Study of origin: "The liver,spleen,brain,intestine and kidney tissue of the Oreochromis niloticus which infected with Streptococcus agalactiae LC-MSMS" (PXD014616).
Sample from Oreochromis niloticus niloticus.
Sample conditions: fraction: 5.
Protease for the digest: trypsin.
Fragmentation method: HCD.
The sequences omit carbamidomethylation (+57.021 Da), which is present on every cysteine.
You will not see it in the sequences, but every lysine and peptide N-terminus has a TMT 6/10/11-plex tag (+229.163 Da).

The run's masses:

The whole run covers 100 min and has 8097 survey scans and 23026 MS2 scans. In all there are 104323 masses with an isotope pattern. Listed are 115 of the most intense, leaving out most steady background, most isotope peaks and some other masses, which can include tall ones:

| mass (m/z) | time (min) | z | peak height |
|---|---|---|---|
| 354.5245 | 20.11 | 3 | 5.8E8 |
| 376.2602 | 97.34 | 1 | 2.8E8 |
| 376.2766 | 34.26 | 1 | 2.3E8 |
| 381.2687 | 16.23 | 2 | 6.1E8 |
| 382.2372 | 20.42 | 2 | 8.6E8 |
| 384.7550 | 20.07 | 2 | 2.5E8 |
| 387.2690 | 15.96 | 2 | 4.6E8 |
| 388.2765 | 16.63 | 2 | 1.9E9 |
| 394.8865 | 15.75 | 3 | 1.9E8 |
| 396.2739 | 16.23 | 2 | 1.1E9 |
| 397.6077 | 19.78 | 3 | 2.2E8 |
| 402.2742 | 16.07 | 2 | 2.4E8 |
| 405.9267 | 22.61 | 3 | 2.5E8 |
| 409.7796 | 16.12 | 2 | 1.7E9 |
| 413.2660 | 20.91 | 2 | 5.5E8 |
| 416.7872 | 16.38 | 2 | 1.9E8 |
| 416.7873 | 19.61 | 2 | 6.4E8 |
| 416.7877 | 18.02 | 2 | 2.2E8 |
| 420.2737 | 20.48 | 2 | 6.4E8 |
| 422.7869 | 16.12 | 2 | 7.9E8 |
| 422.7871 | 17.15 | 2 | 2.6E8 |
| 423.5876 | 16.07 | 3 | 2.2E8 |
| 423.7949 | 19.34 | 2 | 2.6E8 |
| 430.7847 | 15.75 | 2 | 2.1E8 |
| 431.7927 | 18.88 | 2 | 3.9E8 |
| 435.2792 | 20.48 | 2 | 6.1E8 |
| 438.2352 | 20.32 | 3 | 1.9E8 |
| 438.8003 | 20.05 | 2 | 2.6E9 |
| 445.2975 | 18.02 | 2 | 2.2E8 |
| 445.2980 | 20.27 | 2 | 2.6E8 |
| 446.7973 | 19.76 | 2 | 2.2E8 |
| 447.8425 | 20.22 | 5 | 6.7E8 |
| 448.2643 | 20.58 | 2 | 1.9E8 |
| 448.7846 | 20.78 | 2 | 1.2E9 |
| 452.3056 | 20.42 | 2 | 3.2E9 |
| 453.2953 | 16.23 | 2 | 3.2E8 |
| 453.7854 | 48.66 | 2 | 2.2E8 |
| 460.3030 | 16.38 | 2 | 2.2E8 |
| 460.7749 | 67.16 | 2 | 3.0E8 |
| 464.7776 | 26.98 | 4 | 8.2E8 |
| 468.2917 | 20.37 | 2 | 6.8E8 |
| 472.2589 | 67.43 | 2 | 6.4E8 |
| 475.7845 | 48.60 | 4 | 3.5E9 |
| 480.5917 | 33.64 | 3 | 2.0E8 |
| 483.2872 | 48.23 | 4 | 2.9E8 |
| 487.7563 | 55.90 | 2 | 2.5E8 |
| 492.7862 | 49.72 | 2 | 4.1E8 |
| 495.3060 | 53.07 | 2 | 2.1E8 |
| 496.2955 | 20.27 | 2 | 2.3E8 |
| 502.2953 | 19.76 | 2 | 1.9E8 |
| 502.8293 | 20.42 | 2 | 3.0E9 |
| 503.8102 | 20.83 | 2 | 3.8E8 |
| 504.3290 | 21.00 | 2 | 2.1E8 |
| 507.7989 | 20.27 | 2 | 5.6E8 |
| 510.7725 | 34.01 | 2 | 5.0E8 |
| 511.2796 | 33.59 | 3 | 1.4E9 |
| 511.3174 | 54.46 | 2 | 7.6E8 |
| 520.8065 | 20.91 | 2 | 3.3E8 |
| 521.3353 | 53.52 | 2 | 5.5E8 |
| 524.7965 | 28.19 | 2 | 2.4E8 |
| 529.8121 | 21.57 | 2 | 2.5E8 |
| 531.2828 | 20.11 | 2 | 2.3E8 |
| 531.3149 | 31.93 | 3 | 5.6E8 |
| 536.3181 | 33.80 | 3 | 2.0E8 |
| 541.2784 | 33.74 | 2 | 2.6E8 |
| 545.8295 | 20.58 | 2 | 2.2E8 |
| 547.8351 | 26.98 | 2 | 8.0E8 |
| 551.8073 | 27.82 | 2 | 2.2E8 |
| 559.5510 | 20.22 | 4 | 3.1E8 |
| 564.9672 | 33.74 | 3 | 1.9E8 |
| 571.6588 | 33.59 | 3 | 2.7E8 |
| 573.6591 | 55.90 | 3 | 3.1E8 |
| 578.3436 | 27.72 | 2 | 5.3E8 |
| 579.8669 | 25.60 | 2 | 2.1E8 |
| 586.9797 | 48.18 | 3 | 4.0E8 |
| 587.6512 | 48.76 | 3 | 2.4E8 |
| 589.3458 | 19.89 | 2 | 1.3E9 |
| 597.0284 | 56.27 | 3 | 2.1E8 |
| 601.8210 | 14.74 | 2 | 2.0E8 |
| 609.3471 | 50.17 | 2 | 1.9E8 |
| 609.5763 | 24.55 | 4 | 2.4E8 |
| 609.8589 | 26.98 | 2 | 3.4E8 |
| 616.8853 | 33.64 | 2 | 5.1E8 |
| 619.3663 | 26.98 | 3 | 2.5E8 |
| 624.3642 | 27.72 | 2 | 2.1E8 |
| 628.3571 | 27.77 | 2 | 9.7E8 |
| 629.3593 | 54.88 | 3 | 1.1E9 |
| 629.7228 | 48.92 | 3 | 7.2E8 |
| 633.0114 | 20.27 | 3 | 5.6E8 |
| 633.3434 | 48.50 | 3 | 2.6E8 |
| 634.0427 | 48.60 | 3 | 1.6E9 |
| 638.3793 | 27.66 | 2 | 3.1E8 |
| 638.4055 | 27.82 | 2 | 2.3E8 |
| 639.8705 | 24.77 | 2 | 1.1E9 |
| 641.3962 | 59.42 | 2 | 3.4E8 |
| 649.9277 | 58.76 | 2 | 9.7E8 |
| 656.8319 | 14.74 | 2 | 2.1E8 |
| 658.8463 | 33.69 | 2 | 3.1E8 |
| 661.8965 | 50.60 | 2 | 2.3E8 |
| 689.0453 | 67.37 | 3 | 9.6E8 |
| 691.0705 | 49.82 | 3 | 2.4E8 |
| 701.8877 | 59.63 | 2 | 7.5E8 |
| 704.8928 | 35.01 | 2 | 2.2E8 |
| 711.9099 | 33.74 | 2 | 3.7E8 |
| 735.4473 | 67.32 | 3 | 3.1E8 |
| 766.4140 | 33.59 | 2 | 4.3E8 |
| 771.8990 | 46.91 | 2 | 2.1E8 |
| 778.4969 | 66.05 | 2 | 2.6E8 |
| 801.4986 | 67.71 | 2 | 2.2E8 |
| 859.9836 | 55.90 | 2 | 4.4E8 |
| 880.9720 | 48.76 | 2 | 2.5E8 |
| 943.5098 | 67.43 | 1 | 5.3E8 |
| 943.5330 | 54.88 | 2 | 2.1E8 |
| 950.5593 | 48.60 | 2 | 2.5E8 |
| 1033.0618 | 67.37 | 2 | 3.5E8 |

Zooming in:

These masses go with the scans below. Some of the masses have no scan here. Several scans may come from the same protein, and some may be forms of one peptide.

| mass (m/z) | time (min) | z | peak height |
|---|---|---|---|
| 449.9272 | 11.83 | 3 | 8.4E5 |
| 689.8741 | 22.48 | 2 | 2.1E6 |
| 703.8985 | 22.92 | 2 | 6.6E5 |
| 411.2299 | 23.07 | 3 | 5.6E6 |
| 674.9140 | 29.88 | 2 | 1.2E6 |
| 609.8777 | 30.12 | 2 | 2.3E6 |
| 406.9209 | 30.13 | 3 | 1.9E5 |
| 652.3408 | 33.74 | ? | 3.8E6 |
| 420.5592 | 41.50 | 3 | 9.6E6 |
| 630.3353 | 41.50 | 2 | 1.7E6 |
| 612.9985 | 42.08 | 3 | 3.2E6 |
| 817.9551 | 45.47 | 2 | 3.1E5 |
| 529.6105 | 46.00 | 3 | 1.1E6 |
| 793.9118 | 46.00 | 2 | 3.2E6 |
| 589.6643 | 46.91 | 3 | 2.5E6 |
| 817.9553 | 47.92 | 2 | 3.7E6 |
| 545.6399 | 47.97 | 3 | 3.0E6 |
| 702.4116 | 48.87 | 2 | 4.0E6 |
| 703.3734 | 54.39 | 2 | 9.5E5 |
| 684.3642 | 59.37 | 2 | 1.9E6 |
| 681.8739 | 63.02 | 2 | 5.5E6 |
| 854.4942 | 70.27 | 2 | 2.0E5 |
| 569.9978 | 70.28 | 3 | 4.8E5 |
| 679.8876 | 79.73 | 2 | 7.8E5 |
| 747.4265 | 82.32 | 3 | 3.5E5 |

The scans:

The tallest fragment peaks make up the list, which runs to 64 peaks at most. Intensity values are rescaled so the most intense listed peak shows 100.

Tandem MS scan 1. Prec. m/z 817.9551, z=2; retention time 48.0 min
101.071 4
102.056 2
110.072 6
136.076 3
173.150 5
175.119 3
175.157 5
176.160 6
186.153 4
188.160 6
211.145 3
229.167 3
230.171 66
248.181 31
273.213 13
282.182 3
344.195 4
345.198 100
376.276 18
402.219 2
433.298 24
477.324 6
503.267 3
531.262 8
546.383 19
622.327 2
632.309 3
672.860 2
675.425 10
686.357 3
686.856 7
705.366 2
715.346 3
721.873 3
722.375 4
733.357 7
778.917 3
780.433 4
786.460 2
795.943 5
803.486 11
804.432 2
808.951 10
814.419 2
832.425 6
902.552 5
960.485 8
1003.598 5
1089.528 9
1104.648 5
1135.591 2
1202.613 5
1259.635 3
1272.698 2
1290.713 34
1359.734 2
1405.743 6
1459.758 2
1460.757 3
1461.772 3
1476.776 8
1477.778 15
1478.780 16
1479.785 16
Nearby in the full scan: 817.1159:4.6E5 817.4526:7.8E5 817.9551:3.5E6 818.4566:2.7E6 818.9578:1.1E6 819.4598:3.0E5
Identified fragments: 376.276 (y1) | 433.298 (y2) | 546.383 (y3) | 675.425 (y4) | 803.486 (y5) | 902.552 (y6) | 1003.598 (y7) | 1104.648 (y8) | 1290.713 (y10) | 345.198 (b1) | 402.219 (b2) | 531.262 (b3) | 632.309 (b4) | 733.357 (b5) | 832.425 (b6) | 960.485 (b7) | 1089.528 (b8) | 1202.613 (b9) | 1259.635 (b10) | 786.460 (y5-NH3) | 1272.698 (y10-H2O) | 715.346 (b5-H2O) | 814.419 (b6-H2O) | 503.267 (a3) | 705.366 (a5) | 804.432 (a6) | 808.951 (precursor-H2O 2+) | 101.071 (Q immonium) | 102.056 (E immonium) | 230.171 (cleaved tag)
ID: N[+0.9840]GETTVQELGK - confident, 99%

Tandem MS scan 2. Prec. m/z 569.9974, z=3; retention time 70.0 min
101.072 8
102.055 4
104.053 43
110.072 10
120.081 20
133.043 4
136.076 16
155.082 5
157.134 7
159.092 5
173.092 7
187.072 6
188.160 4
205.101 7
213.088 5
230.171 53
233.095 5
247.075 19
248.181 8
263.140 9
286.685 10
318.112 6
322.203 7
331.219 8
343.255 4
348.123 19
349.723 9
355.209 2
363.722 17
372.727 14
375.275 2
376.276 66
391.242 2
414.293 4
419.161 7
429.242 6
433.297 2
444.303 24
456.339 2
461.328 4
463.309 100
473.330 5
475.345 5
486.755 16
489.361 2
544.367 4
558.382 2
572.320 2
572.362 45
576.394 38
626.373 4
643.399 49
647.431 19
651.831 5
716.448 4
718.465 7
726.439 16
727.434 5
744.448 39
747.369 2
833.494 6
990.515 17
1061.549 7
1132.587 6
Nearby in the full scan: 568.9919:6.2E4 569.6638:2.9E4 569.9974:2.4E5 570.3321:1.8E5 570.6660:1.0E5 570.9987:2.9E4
Identified fragments: 376.276 (y1) | 463.309 (y2) | 576.394 (y3) | 647.431 (y4) | 718.465 (y5) | 833.494 (y6) | 331.219 (b1) | 444.303 (b2) | 572.362 (b3) | 643.399 (b4) | 744.448 (b5) | 990.515 (b7) | 1061.549 (b8) | 1132.587 (b9) | 558.382 (y3-H2O) | 626.373 (b4-NH3) | 726.439 (b5-H2O) | 544.367 (a3) | 716.448 (a5) | 155.082 (int. AT-H2O) | 173.092 (int. AT) | 187.072 (int. DA) | 205.101 (int. TM-CO) | 233.095 (int. TM) | 247.075 (int. MD) | 318.112 (int. MDA) | 348.123 (int. TMD) | 419.161 (int. ATMD) | 101.072 (Q immonium) | 104.053 (M immonium) | 230.171 (cleaved tag)
ID: TLQATMDAALSK - confident, 99%

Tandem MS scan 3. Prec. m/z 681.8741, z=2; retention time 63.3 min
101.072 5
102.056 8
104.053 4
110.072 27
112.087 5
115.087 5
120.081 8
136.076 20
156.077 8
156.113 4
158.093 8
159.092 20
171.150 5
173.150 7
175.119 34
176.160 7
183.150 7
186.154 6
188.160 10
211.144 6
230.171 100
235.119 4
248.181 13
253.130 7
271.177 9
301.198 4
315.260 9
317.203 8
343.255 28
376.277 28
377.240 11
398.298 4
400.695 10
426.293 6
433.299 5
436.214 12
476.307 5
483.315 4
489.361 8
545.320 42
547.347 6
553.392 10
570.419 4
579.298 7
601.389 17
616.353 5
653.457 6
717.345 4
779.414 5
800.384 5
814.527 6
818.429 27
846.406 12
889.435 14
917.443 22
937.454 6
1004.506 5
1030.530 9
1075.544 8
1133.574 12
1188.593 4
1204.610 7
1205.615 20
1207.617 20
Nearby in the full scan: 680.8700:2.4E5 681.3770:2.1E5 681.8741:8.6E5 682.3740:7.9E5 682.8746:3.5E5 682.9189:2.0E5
Identified fragments: 175.119 (y1) | 545.320 (y4) | 937.454 (y8) | 426.293 (b2) | 483.315 (b3) | 818.429 (b6) | 1004.506 (b7) | 1075.544 (b8) | 158.093 (y1-NH3) | 271.177 (y2-NH3) | 398.298 (a2) | 112.087 (R-NH3 immonium) | 136.076 (Y immonium) | 159.092 (W immonium) | 230.171 (cleaved tag)
ID: PVGGYDWALR - confident, 99%

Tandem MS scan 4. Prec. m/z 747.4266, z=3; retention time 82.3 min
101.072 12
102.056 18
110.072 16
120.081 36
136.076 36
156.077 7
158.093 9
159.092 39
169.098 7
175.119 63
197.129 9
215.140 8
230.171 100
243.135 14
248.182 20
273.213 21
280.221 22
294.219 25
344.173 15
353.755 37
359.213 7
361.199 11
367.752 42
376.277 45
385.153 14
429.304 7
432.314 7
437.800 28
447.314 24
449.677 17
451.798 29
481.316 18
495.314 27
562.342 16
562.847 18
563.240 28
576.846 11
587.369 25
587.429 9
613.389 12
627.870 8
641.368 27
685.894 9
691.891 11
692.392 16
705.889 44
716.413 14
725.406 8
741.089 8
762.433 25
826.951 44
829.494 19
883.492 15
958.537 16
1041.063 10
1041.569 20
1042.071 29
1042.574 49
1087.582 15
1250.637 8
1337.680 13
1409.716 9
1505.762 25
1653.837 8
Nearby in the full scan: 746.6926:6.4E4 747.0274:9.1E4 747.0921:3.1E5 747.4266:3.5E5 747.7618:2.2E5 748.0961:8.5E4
Identified fragments: 175.119 (y1) | 361.199 (y2) | 587.369 (y4) | 716.413 (y5) | 829.494 (y6) | 958.537 (y7) | 1087.582 (y8) | 1250.637 (y9) | 1337.680 (y10) | 1505.762 (y12) | 587.429 (b1) | 294.219 (b1 2+) | 367.752 (b2 2+) | 451.798 (b4 2+) | 495.314 (b5 2+) | 576.846 (b6 2+) | 641.368 (b7 2+) | 705.889 (b8 2+) | 762.433 (b9 2+) | 826.951 (b10 2+) | 883.492 (b11 2+) | 158.093 (y1-NH3) | 344.173 (y2-NH3) | 741.089 (precursor-H2O 3+) | 169.098 (int. PA) | 215.140 (int. EI-CO) | 243.135 (int. EI) | 102.056 (E immonium) | 120.081 (F immonium) | 136.076 (Y immonium) | 159.092 (W immonium) | 230.171 (cleaved tag)
ID: KFPASYEEIELLWR via the M+1 peak - confident, 99%

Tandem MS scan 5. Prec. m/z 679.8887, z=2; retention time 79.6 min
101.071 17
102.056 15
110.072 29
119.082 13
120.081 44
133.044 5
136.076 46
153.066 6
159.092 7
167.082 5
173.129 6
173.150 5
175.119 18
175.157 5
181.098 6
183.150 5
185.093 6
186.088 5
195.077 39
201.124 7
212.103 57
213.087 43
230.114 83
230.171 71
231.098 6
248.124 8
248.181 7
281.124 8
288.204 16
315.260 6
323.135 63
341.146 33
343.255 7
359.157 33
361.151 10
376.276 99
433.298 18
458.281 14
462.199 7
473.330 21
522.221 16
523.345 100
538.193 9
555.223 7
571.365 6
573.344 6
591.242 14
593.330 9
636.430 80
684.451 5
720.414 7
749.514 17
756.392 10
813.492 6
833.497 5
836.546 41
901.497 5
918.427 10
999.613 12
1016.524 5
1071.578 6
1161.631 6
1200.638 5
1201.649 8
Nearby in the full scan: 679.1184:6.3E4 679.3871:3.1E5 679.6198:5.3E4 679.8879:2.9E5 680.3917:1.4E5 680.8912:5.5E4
Identified fragments: 175.119 (y1) | 288.204 (y2) | 901.497 (y7) | 1016.524 (y8) | 343.255 (b1) | 458.281 (b2) | 571.365 (b3) | 684.451 (b4) | 813.492 (b5) | 1071.578 (b7) | 315.260 (a1) | 102.056 (E immonium) | 230.171 (cleaved tag)
ID: IDLLEEELR - fairly confident, 90%
Likely interfering peptide: TELFIAAEGIHTGQFIYCGK (4+, m/z 679.12): 376.276 (y1) | 433.298 (y2) | 573.344 (b3) | 593.330 (y3) | 720.414 (b4) | 756.392 (y4) | 833.497 (b5) | 1161.631 (b9)

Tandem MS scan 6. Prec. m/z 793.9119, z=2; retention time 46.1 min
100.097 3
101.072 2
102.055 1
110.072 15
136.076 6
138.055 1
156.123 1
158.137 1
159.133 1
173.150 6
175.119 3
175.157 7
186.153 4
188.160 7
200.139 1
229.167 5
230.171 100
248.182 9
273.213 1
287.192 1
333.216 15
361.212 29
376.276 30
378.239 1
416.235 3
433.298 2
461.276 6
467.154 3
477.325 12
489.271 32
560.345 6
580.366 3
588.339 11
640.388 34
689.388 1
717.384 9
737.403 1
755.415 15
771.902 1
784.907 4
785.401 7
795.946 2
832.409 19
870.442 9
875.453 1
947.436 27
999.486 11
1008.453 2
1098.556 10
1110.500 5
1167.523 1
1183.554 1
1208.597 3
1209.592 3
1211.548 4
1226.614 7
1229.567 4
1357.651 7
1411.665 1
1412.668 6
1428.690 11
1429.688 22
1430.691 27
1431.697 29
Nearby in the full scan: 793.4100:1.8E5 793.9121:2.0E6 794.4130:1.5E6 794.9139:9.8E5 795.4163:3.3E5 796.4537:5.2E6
Identified fragments: 376.276 (y1) | 477.325 (y2) | 640.388 (y3) | 755.415 (y4) | 870.442 (y5) | 999.486 (y6) | 1098.556 (y7) | 1226.614 (y8) | 361.212 (b1) | 489.271 (b2) | 588.339 (b3) | 717.384 (b4) | 832.409 (b5) | 947.436 (b6) | 1110.500 (b7) | 1211.548 (b8) | 737.403 (y4-H2O) | 1208.597 (y8-H2O) | 1209.592 (y8-NH3) | 333.216 (a1) | 461.276 (a2) | 560.345 (a3) | 689.388 (a4) | 1183.554 (a8) | 784.907 (precursor-H2O 2+) | 785.401 (precursor-NH3 2+) | 101.072 (Q immonium) | 102.055 (E immonium) | 136.076 (Y immonium) | 230.171 (cleaved tag)
ID: MQVEDDYTK - confident, 99%

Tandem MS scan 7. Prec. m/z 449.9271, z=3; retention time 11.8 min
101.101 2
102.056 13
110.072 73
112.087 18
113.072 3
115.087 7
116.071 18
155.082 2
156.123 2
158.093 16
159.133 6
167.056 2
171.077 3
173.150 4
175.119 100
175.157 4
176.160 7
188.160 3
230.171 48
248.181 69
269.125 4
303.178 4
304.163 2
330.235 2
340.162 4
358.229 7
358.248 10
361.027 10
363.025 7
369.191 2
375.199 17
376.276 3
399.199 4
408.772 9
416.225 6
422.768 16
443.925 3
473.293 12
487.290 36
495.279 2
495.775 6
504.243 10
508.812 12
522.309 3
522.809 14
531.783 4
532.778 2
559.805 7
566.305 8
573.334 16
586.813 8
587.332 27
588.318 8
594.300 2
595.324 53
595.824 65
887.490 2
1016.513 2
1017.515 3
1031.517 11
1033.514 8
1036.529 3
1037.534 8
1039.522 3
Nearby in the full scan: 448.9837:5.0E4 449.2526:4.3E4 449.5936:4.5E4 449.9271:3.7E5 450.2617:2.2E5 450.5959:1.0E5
Identified fragments: 175.119 (y1) | 304.163 (y2) | 375.199 (y3) | 504.243 (y4) | 495.775 (y6 2+) | 358.229 (b1) | 358.248 (b2 2+) | 422.768 (b3 2+) | 487.290 (b4 2+) | 522.809 (b5 2+) | 587.332 (b6 2+) | 158.093 (y1-NH3) | 330.235 (a1) | 443.925 (precursor-H2O 3+) | 102.056 (E immonium) | 112.087 (R-NH3 immonium) | 230.171 (cleaved tag)
ID: QKEEAER - fairly confident, 85%

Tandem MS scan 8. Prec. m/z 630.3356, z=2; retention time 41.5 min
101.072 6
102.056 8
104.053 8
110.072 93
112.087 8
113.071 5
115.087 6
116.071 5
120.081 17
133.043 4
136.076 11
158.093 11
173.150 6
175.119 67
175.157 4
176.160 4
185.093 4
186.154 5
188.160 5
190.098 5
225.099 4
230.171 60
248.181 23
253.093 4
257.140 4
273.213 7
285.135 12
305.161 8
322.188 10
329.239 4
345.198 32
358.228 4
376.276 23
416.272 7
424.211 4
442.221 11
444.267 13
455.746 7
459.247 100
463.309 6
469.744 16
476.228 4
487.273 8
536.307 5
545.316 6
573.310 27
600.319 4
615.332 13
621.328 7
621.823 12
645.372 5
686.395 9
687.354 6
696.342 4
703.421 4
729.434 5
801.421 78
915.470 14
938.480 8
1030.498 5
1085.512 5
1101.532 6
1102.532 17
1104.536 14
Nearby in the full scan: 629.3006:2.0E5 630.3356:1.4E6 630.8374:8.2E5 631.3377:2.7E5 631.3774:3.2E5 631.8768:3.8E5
Identified fragments: 175.119 (y1) | 322.188 (y2) | 459.247 (y3) | 687.354 (y5) | 915.470 (y7) | 345.198 (b1) | 444.267 (b2) | 573.310 (b3) | 686.395 (b4) | 801.421 (b5) | 938.480 (b6) | 469.744 (b6 2+) | 158.093 (y1-NH3) | 305.161 (y2-NH3) | 442.221 (y3-NH3) | 416.272 (a2) | 545.316 (a3) | 621.328 (precursor-H2O 2+) | 621.823 (precursor-NH3 2+) | 225.099 (int. DH-CO) | 253.093 (int. DH) | 257.140 (int. HF-CO) | 285.135 (int. HF) | 102.056 (E immonium) | 110.072 (H immonium) | 112.087 (R-NH3 immonium) | 120.081 (F immonium) | 230.171 (cleaved tag)
ID: DVELDHFR - confident, 99%

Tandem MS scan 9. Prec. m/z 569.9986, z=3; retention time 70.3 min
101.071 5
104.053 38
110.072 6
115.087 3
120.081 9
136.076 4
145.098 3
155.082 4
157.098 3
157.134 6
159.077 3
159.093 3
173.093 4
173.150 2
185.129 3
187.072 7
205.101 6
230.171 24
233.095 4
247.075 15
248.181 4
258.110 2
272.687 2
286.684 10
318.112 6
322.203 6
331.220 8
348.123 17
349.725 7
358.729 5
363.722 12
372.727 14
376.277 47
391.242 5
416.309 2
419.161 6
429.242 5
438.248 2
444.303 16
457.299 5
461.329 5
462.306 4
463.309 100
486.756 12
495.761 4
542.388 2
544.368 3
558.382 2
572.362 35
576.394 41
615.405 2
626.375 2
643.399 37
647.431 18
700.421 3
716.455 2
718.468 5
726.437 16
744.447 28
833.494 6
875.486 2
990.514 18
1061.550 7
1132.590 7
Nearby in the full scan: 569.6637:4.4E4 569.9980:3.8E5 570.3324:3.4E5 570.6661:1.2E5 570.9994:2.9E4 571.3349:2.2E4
The same precursor as scan 2 and at about the same time. The peaks in common include scan 2's b8, b9, y1, y2, y3, y4, y5 and y6.
Identified fragments: 376.277 (y1) | 463.309 (y2) | 576.394 (y3) | 647.431 (y4) | 718.468 (y5) | 833.494 (y6) | 331.220 (b1) | 444.303 (b2) | 572.362 (b3) | 643.399 (b4) | 744.447 (b5) | 875.486 (b6) | 990.514 (b7) | 1061.550 (b8) | 1132.590 (b9) | 558.382 (y3-H2O) | 626.375 (b4-NH3) | 726.437 (b5-H2O) | 416.309 (a2) | 544.368 (a3) | 615.405 (a4) | 716.455 (a5) | 145.098 (int. AT-CO) | 155.082 (int. AT-H2O) | 157.134 (int. AL-CO) | 159.077 (int. DA-CO) | 173.093 (int. AT) | 185.129 (int. AL) | 187.072 (int. DA) | 205.101 (int. TM-CO) | 233.095 (int. TM) | 247.075 (int. MD) | 258.110 (int. DAA) | 318.112 (int. MDA) | 348.123 (int. TMD) | 419.161 (int. ATMD) | 101.071 (Q immonium) | 104.053 (M immonium) | 230.171 (cleaved tag)
ID: TLQATMDAALSK - confident, 99%

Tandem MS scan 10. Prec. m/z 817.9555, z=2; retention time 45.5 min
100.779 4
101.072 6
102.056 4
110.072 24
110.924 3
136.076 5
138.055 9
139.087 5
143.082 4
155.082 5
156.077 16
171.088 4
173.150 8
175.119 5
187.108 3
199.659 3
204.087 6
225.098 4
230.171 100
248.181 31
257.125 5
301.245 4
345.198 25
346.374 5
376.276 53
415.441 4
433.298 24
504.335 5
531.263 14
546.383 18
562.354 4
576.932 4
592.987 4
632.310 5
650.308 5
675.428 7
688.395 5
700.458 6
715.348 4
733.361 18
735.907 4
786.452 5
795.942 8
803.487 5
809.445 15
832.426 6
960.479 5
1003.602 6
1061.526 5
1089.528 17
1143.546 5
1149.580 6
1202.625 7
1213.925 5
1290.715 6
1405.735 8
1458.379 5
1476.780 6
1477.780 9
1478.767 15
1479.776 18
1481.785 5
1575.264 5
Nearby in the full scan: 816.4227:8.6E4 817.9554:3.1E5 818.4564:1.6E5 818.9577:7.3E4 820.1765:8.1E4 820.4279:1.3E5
Same precursor as scan 1, but 3 min earlier. Recurring here: scan 1's b8, y1, y2, y3, y4, y5, y7 and y10.
Identified fragments: 376.276 (y1) | 433.298 (y2) | 546.383 (y3) | 675.428 (y4) | 803.487 (y5) | 1003.602 (y7) | 1290.715 (y10) | 345.198 (b1) | 531.263 (b3) | 632.310 (b4) | 733.361 (b5) | 832.426 (b6) | 960.479 (b7) | 1089.528 (b8) | 786.452 (y5-NH3) | 715.348 (b5-H2O) | 809.445 (precursor-NH3 2+) | 101.072 (Q immonium) | 102.056 (E immonium) | 230.171 (cleaved tag)
ID: N[+0.9840]GETTVQELGK - confident, 99%

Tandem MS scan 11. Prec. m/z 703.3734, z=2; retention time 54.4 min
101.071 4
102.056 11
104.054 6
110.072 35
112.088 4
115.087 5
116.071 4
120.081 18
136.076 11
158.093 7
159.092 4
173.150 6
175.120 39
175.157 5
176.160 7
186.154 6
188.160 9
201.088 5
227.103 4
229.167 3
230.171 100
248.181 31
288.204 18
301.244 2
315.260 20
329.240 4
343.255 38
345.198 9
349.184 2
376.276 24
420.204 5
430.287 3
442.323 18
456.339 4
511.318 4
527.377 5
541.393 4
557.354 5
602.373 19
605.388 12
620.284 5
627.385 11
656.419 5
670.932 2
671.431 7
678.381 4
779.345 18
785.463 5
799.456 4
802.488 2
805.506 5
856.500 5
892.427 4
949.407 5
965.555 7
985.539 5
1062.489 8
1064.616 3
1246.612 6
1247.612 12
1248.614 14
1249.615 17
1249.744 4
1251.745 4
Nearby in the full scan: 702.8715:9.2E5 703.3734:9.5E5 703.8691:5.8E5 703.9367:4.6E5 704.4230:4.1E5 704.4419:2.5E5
Identified fragments: 175.120 (y1) | 420.204 (y3) | 620.284 (y5) | 949.407 (y8) | 1062.489 (y9) | 343.255 (b1) | 456.339 (b2) | 527.377 (b3) | 656.419 (b4) | 785.463 (b5) | 856.500 (b6) | 985.539 (b7) | 158.093 (y1-NH3) | 315.260 (a1) | 102.056 (E immonium) | 104.054 (M immonium) | 112.088 (R-NH3 immonium) | 230.171 (cleaved tag)
ID: LLAEEAENMR via the M+1 peak - confident, 99%

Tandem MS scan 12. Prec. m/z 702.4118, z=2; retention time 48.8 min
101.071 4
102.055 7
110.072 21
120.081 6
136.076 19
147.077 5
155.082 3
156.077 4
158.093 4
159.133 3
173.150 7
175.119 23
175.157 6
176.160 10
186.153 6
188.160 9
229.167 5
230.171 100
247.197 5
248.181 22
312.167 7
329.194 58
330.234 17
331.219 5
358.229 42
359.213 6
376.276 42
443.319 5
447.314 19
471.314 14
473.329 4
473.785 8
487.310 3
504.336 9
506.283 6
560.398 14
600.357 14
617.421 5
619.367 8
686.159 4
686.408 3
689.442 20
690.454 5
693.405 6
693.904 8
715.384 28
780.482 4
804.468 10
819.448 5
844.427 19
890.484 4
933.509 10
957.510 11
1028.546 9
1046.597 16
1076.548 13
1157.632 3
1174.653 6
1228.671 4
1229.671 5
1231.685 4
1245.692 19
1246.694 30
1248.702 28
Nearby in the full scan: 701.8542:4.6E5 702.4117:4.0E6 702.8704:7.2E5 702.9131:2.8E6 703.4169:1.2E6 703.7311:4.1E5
Identified fragments: 376.276 (y1) | 447.314 (y2) | 560.398 (y3) | 689.442 (y4) | 804.468 (y5) | 933.509 (y6) | 1046.597 (y7) | 358.229 (b1) | 471.314 (b2) | 600.357 (b3) | 715.384 (b4) | 844.427 (b5) | 957.510 (b6) | 1028.546 (b7) | 330.234 (a1) | 443.319 (a2) | 693.405 (precursor-H2O 2+) | 693.904 (precursor-NH3 2+) | 101.071 (Q immonium) | 102.055 (E immonium) | 230.171 (cleaved tag)
ID: QLEDELAK - confident, 99%

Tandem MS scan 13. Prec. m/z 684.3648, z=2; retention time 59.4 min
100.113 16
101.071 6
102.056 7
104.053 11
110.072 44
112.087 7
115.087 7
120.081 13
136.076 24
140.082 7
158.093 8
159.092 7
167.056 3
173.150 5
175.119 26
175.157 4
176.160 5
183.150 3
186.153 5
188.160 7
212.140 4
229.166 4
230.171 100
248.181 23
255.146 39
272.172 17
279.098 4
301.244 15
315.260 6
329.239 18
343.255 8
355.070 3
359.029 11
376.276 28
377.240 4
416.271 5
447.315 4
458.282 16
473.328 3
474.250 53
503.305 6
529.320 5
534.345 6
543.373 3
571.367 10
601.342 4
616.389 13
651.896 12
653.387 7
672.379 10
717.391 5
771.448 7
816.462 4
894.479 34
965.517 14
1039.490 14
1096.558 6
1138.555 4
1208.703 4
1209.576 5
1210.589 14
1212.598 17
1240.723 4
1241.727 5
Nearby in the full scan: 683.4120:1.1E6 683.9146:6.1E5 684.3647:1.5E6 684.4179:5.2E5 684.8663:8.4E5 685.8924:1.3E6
Identified fragments: 175.119 (y1) | 272.172 (y2) | 474.250 (y4) | 1039.490 (y9) | 329.239 (b1) | 416.271 (b2) | 503.305 (b3) | 616.389 (b4) | 894.479 (b6) | 965.517 (b7) | 1096.558 (b8) | 158.093 (y1-NH3) | 255.146 (y2-NH3) | 301.244 (a1) | 104.053 (M immonium) | 112.087 (R-NH3 immonium) | 136.076 (Y immonium) | 230.171 (cleaved tag)
ID: VSSLYDAMPR - confident, 99%

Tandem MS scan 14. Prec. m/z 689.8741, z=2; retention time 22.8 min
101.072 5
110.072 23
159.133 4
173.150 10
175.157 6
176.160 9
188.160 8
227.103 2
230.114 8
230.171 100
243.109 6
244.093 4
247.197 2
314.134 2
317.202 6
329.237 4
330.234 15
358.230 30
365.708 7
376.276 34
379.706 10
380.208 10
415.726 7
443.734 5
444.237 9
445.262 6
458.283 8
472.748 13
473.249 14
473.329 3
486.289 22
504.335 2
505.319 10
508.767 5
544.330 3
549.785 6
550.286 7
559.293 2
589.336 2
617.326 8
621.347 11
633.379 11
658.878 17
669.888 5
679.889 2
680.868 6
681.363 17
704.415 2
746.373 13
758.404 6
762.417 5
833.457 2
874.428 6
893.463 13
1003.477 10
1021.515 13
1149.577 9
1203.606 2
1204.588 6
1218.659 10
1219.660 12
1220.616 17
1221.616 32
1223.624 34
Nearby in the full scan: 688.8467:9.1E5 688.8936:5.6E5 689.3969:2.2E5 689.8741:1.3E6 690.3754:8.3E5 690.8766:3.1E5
Identified fragments: 376.276 (y1) | 505.319 (y2) | 633.379 (y3) | 762.417 (y4) | 893.463 (y5) | 1021.515 (y6) | 358.230 (b1) | 486.289 (b2) | 617.326 (b3) | 746.373 (b4) | 874.428 (b5) | 1003.477 (b6) | 330.234 (a1) | 589.336 (a3) | 680.868 (precursor-H2O 2+) | 681.363 (precursor-NH3 2+) | 101.072 (Q immonium) | 230.171 (cleaved tag)
ID: QQMEQEK - confident, 99%

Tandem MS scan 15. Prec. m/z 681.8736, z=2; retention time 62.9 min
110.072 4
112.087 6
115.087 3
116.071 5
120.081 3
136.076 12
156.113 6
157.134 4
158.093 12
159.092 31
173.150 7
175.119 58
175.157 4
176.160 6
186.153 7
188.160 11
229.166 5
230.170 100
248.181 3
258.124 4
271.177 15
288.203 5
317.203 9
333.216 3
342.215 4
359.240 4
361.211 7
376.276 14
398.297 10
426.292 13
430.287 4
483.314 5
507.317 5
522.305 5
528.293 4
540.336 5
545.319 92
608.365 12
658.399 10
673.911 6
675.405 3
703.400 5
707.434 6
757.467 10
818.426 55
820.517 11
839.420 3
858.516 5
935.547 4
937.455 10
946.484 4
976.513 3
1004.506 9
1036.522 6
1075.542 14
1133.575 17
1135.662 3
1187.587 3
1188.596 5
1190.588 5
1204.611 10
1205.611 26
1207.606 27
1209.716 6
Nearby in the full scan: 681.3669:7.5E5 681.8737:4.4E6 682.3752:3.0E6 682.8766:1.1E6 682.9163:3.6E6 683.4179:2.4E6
The same precursor as scan 3 and at about the same time. The peaks in common include that scan's b2, b3, b6, b7, b8, y1, y4 and y8.
Identified fragments: 175.119 (y1) | 288.203 (y2) | 359.240 (y3) | 545.319 (y4) | 937.455 (y8) | 1036.522 (y9) | 426.292 (b2) | 483.314 (b3) | 540.336 (b4) | 703.400 (b5) | 818.426 (b6) | 1004.506 (b7) | 1075.542 (b8) | 158.093 (y1-NH3) | 271.177 (y2-NH3) | 342.215 (y3-NH3) | 528.293 (y4-NH3) | 398.297 (a2) | 675.405 (a5) | 976.513 (a7) | 258.124 (int. WA) | 112.087 (R-NH3 immonium) | 136.076 (Y immonium) | 159.092 (W immonium) | 230.170 (cleaved tag)
ID: PVGGYDWALR - confident, 99%

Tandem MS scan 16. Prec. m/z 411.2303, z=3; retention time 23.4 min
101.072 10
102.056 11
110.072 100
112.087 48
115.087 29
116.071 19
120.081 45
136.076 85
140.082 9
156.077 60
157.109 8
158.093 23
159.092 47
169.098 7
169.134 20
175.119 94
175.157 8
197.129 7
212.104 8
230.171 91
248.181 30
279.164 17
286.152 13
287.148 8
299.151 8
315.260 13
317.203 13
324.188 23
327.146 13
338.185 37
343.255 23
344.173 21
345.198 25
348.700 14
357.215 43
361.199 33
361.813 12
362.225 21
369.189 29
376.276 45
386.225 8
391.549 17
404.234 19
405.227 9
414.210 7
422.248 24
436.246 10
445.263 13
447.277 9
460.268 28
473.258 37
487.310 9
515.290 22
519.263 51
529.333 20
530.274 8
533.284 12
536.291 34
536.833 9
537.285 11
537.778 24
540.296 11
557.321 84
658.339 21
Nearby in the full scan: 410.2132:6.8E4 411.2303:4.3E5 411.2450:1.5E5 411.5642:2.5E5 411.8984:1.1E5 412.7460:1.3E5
Identified fragments: 175.119 (y1) | 361.199 (y2) | 460.268 (y3) | 557.321 (y4) | 279.164 (y4 2+) | 357.215 (y5 2+) | 317.203 (b1) | 404.234 (b2) | 519.263 (b3) | 338.185 (b4 2+) | 436.246 (b6 2+) | 157.109 (y1-H2O) | 158.093 (y1-NH3) | 344.173 (y2-NH3) | 540.296 (y4-NH3) | 348.700 (y5-NH3 2+) | 386.225 (b2-H2O) | 658.339 (b4-NH3) | 405.227 (precursor-H2O 3+) | 369.189 (int. DRP) | 112.087 (R-NH3 immonium) | 159.092 (W immonium) | 230.171 (cleaved tag)
ID: SSDRPVWR - confident, 99%

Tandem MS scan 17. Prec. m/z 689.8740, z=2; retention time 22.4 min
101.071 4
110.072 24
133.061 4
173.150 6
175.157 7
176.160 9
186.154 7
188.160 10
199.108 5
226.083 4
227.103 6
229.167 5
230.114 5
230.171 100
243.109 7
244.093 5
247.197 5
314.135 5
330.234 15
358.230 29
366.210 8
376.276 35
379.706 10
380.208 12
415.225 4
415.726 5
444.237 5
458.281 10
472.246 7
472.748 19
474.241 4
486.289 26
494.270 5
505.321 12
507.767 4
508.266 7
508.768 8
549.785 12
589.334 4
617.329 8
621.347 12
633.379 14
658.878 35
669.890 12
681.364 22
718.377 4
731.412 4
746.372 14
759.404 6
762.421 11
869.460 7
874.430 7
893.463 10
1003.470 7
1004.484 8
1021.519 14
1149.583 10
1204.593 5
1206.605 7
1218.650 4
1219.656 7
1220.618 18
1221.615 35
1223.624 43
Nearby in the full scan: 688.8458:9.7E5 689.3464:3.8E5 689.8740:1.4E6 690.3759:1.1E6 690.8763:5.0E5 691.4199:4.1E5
Same precursor as scan 14 and at about the same time. Shared peaks include that scan's b5, b6, y1, y2, y3, y4, y5 and y6.
Identified fragments: 376.276 (y1) | 505.321 (y2) | 633.379 (y3) | 762.421 (y4) | 893.463 (y5) | 1021.519 (y6) | 358.230 (b1) | 486.289 (b2) | 617.329 (b3) | 746.372 (b4) | 874.430 (b5) | 1003.470 (b6) | 330.234 (a1) | 589.334 (a3) | 718.377 (a4) | 681.364 (precursor-NH3 2+) | 101.071 (Q immonium) | 230.171 (cleaved tag)
ID: QQMEQEK - confident, 99%

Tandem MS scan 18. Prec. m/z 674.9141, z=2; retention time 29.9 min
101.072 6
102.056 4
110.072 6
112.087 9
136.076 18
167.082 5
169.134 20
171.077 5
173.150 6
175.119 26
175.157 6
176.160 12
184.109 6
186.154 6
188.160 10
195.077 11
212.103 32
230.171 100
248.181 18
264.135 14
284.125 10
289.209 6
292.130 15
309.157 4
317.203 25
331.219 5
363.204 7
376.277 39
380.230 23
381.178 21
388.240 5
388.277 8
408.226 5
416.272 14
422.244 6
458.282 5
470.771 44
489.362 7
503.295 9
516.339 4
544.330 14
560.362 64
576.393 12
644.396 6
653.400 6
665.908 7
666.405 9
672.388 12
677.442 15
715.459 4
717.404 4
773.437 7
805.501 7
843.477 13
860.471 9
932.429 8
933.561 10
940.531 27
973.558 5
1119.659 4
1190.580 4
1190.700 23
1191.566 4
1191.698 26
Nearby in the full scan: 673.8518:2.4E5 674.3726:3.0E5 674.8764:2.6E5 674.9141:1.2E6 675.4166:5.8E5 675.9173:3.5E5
Identified fragments: 376.277 (y1) | 489.362 (y2) | 576.393 (y3) | 677.442 (y4) | 805.501 (y5) | 933.561 (y6) | 317.203 (b1) | 416.272 (b2) | 544.330 (b3) | 672.388 (b4) | 773.437 (b5) | 860.471 (b6) | 973.558 (b7) | 458.282 (y6-H2O 2+) | 289.209 (a1) | 388.277 (a2) | 516.339 (a3) | 644.396 (a4) | 665.908 (precursor-H2O 2+) | 666.405 (precursor-NH3 2+) | 101.072 (Q immonium) | 230.171 (cleaved tag)
ID: SVQQTSIK - confident, 99%

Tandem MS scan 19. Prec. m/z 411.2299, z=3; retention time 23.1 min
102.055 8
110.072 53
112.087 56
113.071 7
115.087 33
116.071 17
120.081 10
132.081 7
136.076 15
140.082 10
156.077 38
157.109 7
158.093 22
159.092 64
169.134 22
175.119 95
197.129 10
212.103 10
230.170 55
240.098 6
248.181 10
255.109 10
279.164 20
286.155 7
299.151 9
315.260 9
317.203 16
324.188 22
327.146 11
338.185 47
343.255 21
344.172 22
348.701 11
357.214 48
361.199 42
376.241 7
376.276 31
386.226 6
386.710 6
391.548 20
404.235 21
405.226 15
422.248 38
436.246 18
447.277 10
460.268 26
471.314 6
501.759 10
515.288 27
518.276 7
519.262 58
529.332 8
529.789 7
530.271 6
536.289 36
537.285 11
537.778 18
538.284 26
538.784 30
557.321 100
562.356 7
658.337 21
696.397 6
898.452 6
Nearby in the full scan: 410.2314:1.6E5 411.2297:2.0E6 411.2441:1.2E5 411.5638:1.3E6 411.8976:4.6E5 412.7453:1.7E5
Same precursor as scan 16 and at about the same time. The peaks in common include scan 16's b4 2+, b6 2+, y1, y2, y3, y4, y4 2+ and y5 2+.
Identified fragments: 175.119 (y1) | 361.199 (y2) | 460.268 (y3) | 557.321 (y4) | 279.164 (y4 2+) | 357.214 (y5 2+) | 317.203 (b1) | 404.235 (b2) | 519.262 (b3) | 338.185 (b4 2+) | 386.710 (b5 2+) | 436.246 (b6 2+) | 157.109 (y1-H2O) | 158.093 (y1-NH3) | 344.172 (y2-NH3) | 696.397 (y5-NH3) | 348.701 (y5-NH3 2+) | 898.452 (y7-NH3) | 386.226 (b2-H2O) | 658.337 (b4-NH3) | 376.241 (a2) | 405.226 (precursor-H2O 3+) | 169.134 (int. PV-CO) | 197.129 (int. PV) | 286.155 (int. VW) | 112.087 (R-NH3 immonium) | 159.092 (W immonium) | 230.170 (cleaved tag)
ID: SSDRPVWR - confident, 99%

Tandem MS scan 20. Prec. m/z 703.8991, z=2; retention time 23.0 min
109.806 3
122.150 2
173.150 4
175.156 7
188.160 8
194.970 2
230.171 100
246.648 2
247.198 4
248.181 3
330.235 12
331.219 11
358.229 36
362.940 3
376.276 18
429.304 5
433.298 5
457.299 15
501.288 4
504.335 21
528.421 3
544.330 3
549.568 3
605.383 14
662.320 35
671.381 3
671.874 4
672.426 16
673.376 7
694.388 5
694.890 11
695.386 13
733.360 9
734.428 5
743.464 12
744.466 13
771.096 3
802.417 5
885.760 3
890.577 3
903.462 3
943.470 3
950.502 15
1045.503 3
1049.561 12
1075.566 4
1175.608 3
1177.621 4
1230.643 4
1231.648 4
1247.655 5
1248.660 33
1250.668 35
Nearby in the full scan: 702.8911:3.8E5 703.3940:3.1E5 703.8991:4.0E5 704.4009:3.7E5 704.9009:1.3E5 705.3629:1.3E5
Identified fragments: 376.276 (y1) | 504.335 (y2) | 605.383 (y3) | 734.428 (y4) | 950.502 (y6) | 1049.561 (y7) | 358.229 (b1) | 457.299 (b2) | 544.330 (b3) | 673.376 (b4) | 802.417 (b5) | 903.462 (b6) | 330.235 (a1) | 429.304 (a2) | 694.890 (precursor-H2O 2+) | 695.386 (precursor-NH3 2+) | 230.171 (cleaved tag)
ID: QVSEETQK - confident, 99%

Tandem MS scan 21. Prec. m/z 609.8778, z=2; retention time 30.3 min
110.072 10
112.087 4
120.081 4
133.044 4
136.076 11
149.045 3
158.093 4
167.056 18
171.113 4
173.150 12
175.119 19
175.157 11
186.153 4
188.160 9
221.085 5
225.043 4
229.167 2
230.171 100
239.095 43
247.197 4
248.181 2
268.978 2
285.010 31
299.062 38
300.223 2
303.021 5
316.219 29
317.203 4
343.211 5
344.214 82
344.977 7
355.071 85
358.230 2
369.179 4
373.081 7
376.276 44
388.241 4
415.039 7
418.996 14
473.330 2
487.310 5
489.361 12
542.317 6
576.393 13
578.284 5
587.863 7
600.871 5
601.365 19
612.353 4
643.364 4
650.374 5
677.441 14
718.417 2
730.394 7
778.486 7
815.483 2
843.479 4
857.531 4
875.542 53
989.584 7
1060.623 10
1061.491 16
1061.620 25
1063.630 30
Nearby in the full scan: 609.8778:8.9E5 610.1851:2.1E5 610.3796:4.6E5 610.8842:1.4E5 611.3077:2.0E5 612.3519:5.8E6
Identified fragments: 376.276 (y1) | 489.361 (y2) | 576.393 (y3) | 677.441 (y4) | 778.486 (y5) | 875.542 (y6) | 344.214 (b1) | 542.317 (b3) | 643.364 (b4) | 730.394 (b5) | 843.479 (b6) | 857.531 (y6-H2O) | 316.219 (a1) | 815.483 (a6) | 600.871 (precursor-H2O 2+) | 601.365 (precursor-NH3 2+) | 230.171 (cleaved tag)
ID: NPTTSIK - confident, 99%

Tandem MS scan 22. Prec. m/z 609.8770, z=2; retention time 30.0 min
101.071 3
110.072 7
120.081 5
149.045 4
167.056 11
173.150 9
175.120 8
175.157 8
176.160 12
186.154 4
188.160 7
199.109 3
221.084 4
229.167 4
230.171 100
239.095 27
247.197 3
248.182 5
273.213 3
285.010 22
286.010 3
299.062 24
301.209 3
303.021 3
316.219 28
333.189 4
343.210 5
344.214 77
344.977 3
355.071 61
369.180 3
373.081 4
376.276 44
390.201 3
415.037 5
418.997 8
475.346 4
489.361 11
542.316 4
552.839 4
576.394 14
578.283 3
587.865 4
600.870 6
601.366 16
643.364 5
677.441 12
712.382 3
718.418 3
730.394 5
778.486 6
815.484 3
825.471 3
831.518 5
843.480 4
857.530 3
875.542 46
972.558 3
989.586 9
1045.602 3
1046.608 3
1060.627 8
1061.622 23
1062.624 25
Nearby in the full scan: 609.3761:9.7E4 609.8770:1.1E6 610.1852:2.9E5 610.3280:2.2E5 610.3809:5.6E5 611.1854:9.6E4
Same precursor as scan 21 and at about the same time. The peaks in common include that scan's b5, b6, y1, y2, y3, y4, y5 and y6.
Identified fragments: 376.276 (y1) | 489.361 (y2) | 576.394 (y3) | 677.441 (y4) | 778.486 (y5) | 875.542 (y6) | 344.214 (b1) | 542.316 (b3) | 643.364 (b4) | 730.394 (b5) | 843.480 (b6) | 857.530 (y6-H2O) | 712.382 (b5-H2O) | 825.471 (b6-H2O) | 316.219 (a1) | 815.484 (a6) | 600.870 (precursor-H2O 2+) | 601.366 (precursor-NH3 2+) | 230.171 (cleaved tag)
ID: NPTTSIK - confident, 99%

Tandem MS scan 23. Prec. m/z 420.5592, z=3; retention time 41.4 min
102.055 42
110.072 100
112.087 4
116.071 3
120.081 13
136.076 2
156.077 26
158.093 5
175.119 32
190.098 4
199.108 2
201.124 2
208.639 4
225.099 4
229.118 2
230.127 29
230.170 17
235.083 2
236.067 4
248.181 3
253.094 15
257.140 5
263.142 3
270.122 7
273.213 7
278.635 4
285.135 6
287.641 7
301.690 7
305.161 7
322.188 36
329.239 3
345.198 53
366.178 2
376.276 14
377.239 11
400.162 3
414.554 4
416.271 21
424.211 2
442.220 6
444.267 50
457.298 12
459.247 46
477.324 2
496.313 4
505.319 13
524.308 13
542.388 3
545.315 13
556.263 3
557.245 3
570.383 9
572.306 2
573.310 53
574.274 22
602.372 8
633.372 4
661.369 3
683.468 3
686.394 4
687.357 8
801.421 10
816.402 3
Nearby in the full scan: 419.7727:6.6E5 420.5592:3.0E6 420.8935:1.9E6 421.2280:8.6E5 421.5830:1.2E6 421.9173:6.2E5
Same neutral mass as scan 8, at another charge and at about the same time. Shared peaks include scan 8's b2, b3, b4, b5, y1, y2, y3 and y5.
Identified fragments: 175.119 (y1) | 322.188 (y2) | 459.247 (y3) | 230.127 (y3 2+) | 574.274 (y4) | 287.641 (y4 2+) | 687.357 (y5) | 816.402 (y6) | 345.198 (b1) | 444.267 (b2) | 573.310 (b3) | 686.394 (b4) | 801.421 (b5) | 158.093 (y1-NH3) | 305.161 (y2-NH3) | 442.220 (y3-NH3) | 556.263 (y4-H2O) | 557.245 (y4-NH3) | 278.635 (y4-H2O 2+) | 416.271 (a2) | 545.315 (a3) | 414.554 (precursor-H2O 3+) | 201.124 (int. VE-CO) | 225.099 (int. DH-CO) | 229.118 (int. VE) | 253.094 (int. DH) | 257.140 (int. HF-CO) | 285.135 (int. HF) | 366.178 (int. LDH) | 400.162 (int. DHF) | 102.055 (E immonium) | 110.072 (H immonium) | 112.087 (R-NH3 immonium) | 120.081 (F immonium) | 230.170 (cleaved tag)
ID: DVELDHFR - confident, 99%

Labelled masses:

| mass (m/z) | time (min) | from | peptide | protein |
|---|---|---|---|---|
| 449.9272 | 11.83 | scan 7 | QKEEAER | plecb |
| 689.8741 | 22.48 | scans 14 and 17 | QQMEQEK | plecb |
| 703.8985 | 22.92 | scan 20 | QVSEETQK | plecb |
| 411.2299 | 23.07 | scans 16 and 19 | SSDRPVWR | SRCR domain-containing protein (A0A669EE43) |
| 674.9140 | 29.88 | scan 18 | SVQQTSIK | plecb |
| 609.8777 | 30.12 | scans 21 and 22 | NPTTSIK | plecb |
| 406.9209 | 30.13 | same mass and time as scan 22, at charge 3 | NPTTSIK | plecb |
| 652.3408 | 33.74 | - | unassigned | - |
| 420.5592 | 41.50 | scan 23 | DVELDHFR | plecb |
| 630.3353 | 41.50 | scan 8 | DVELDHFR | plecb |
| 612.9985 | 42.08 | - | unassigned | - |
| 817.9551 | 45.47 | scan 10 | N[+0.9840]GETTVQELGK | plecb |
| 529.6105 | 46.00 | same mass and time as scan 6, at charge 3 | MQVEDDYTK | plecb |
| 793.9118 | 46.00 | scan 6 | MQVEDDYTK | plecb |
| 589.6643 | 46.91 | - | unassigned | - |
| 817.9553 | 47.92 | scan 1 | N[+0.9840]GETTVQELGK | plecb |
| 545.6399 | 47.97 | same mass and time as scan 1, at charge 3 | N[+0.9840]GETTVQELGK | plecb |
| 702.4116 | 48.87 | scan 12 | QLEDELAK | plecb |
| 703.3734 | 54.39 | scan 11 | LLAEEAENMR via the M+1 peak | plecb |
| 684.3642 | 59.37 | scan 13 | VSSLYDAMPR | plecb |
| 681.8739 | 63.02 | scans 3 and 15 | PVGGYDWALR | SRCR domain-containing protein (A0A669EE43) |
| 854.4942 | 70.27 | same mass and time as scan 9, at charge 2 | TLQATMDAALSK | plecb |
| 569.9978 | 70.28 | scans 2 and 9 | TLQATMDAALSK | plecb |
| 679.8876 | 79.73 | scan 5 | IDLLEEELR | a variant or close relative of plecb |
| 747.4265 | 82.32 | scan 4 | KFPASYEEIELLWR via the M+1 peak | plecb |

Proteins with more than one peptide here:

- Scans 1, 2, 4, 5, 6, 7, 8, 9, 10, 11, 12, 13, 14, 17, 18, 20, 21, 22 and 23: 14 peptides of Plectin b (plecb, A0A669E617) or of its close relatives.
- Scans 3, 15, 16 and 19: 2 peptides of SRCR domain-containing protein (LOC100708849, A0A669EE43). These scans cover residues 285-292 and 455-464 of its 743 residues.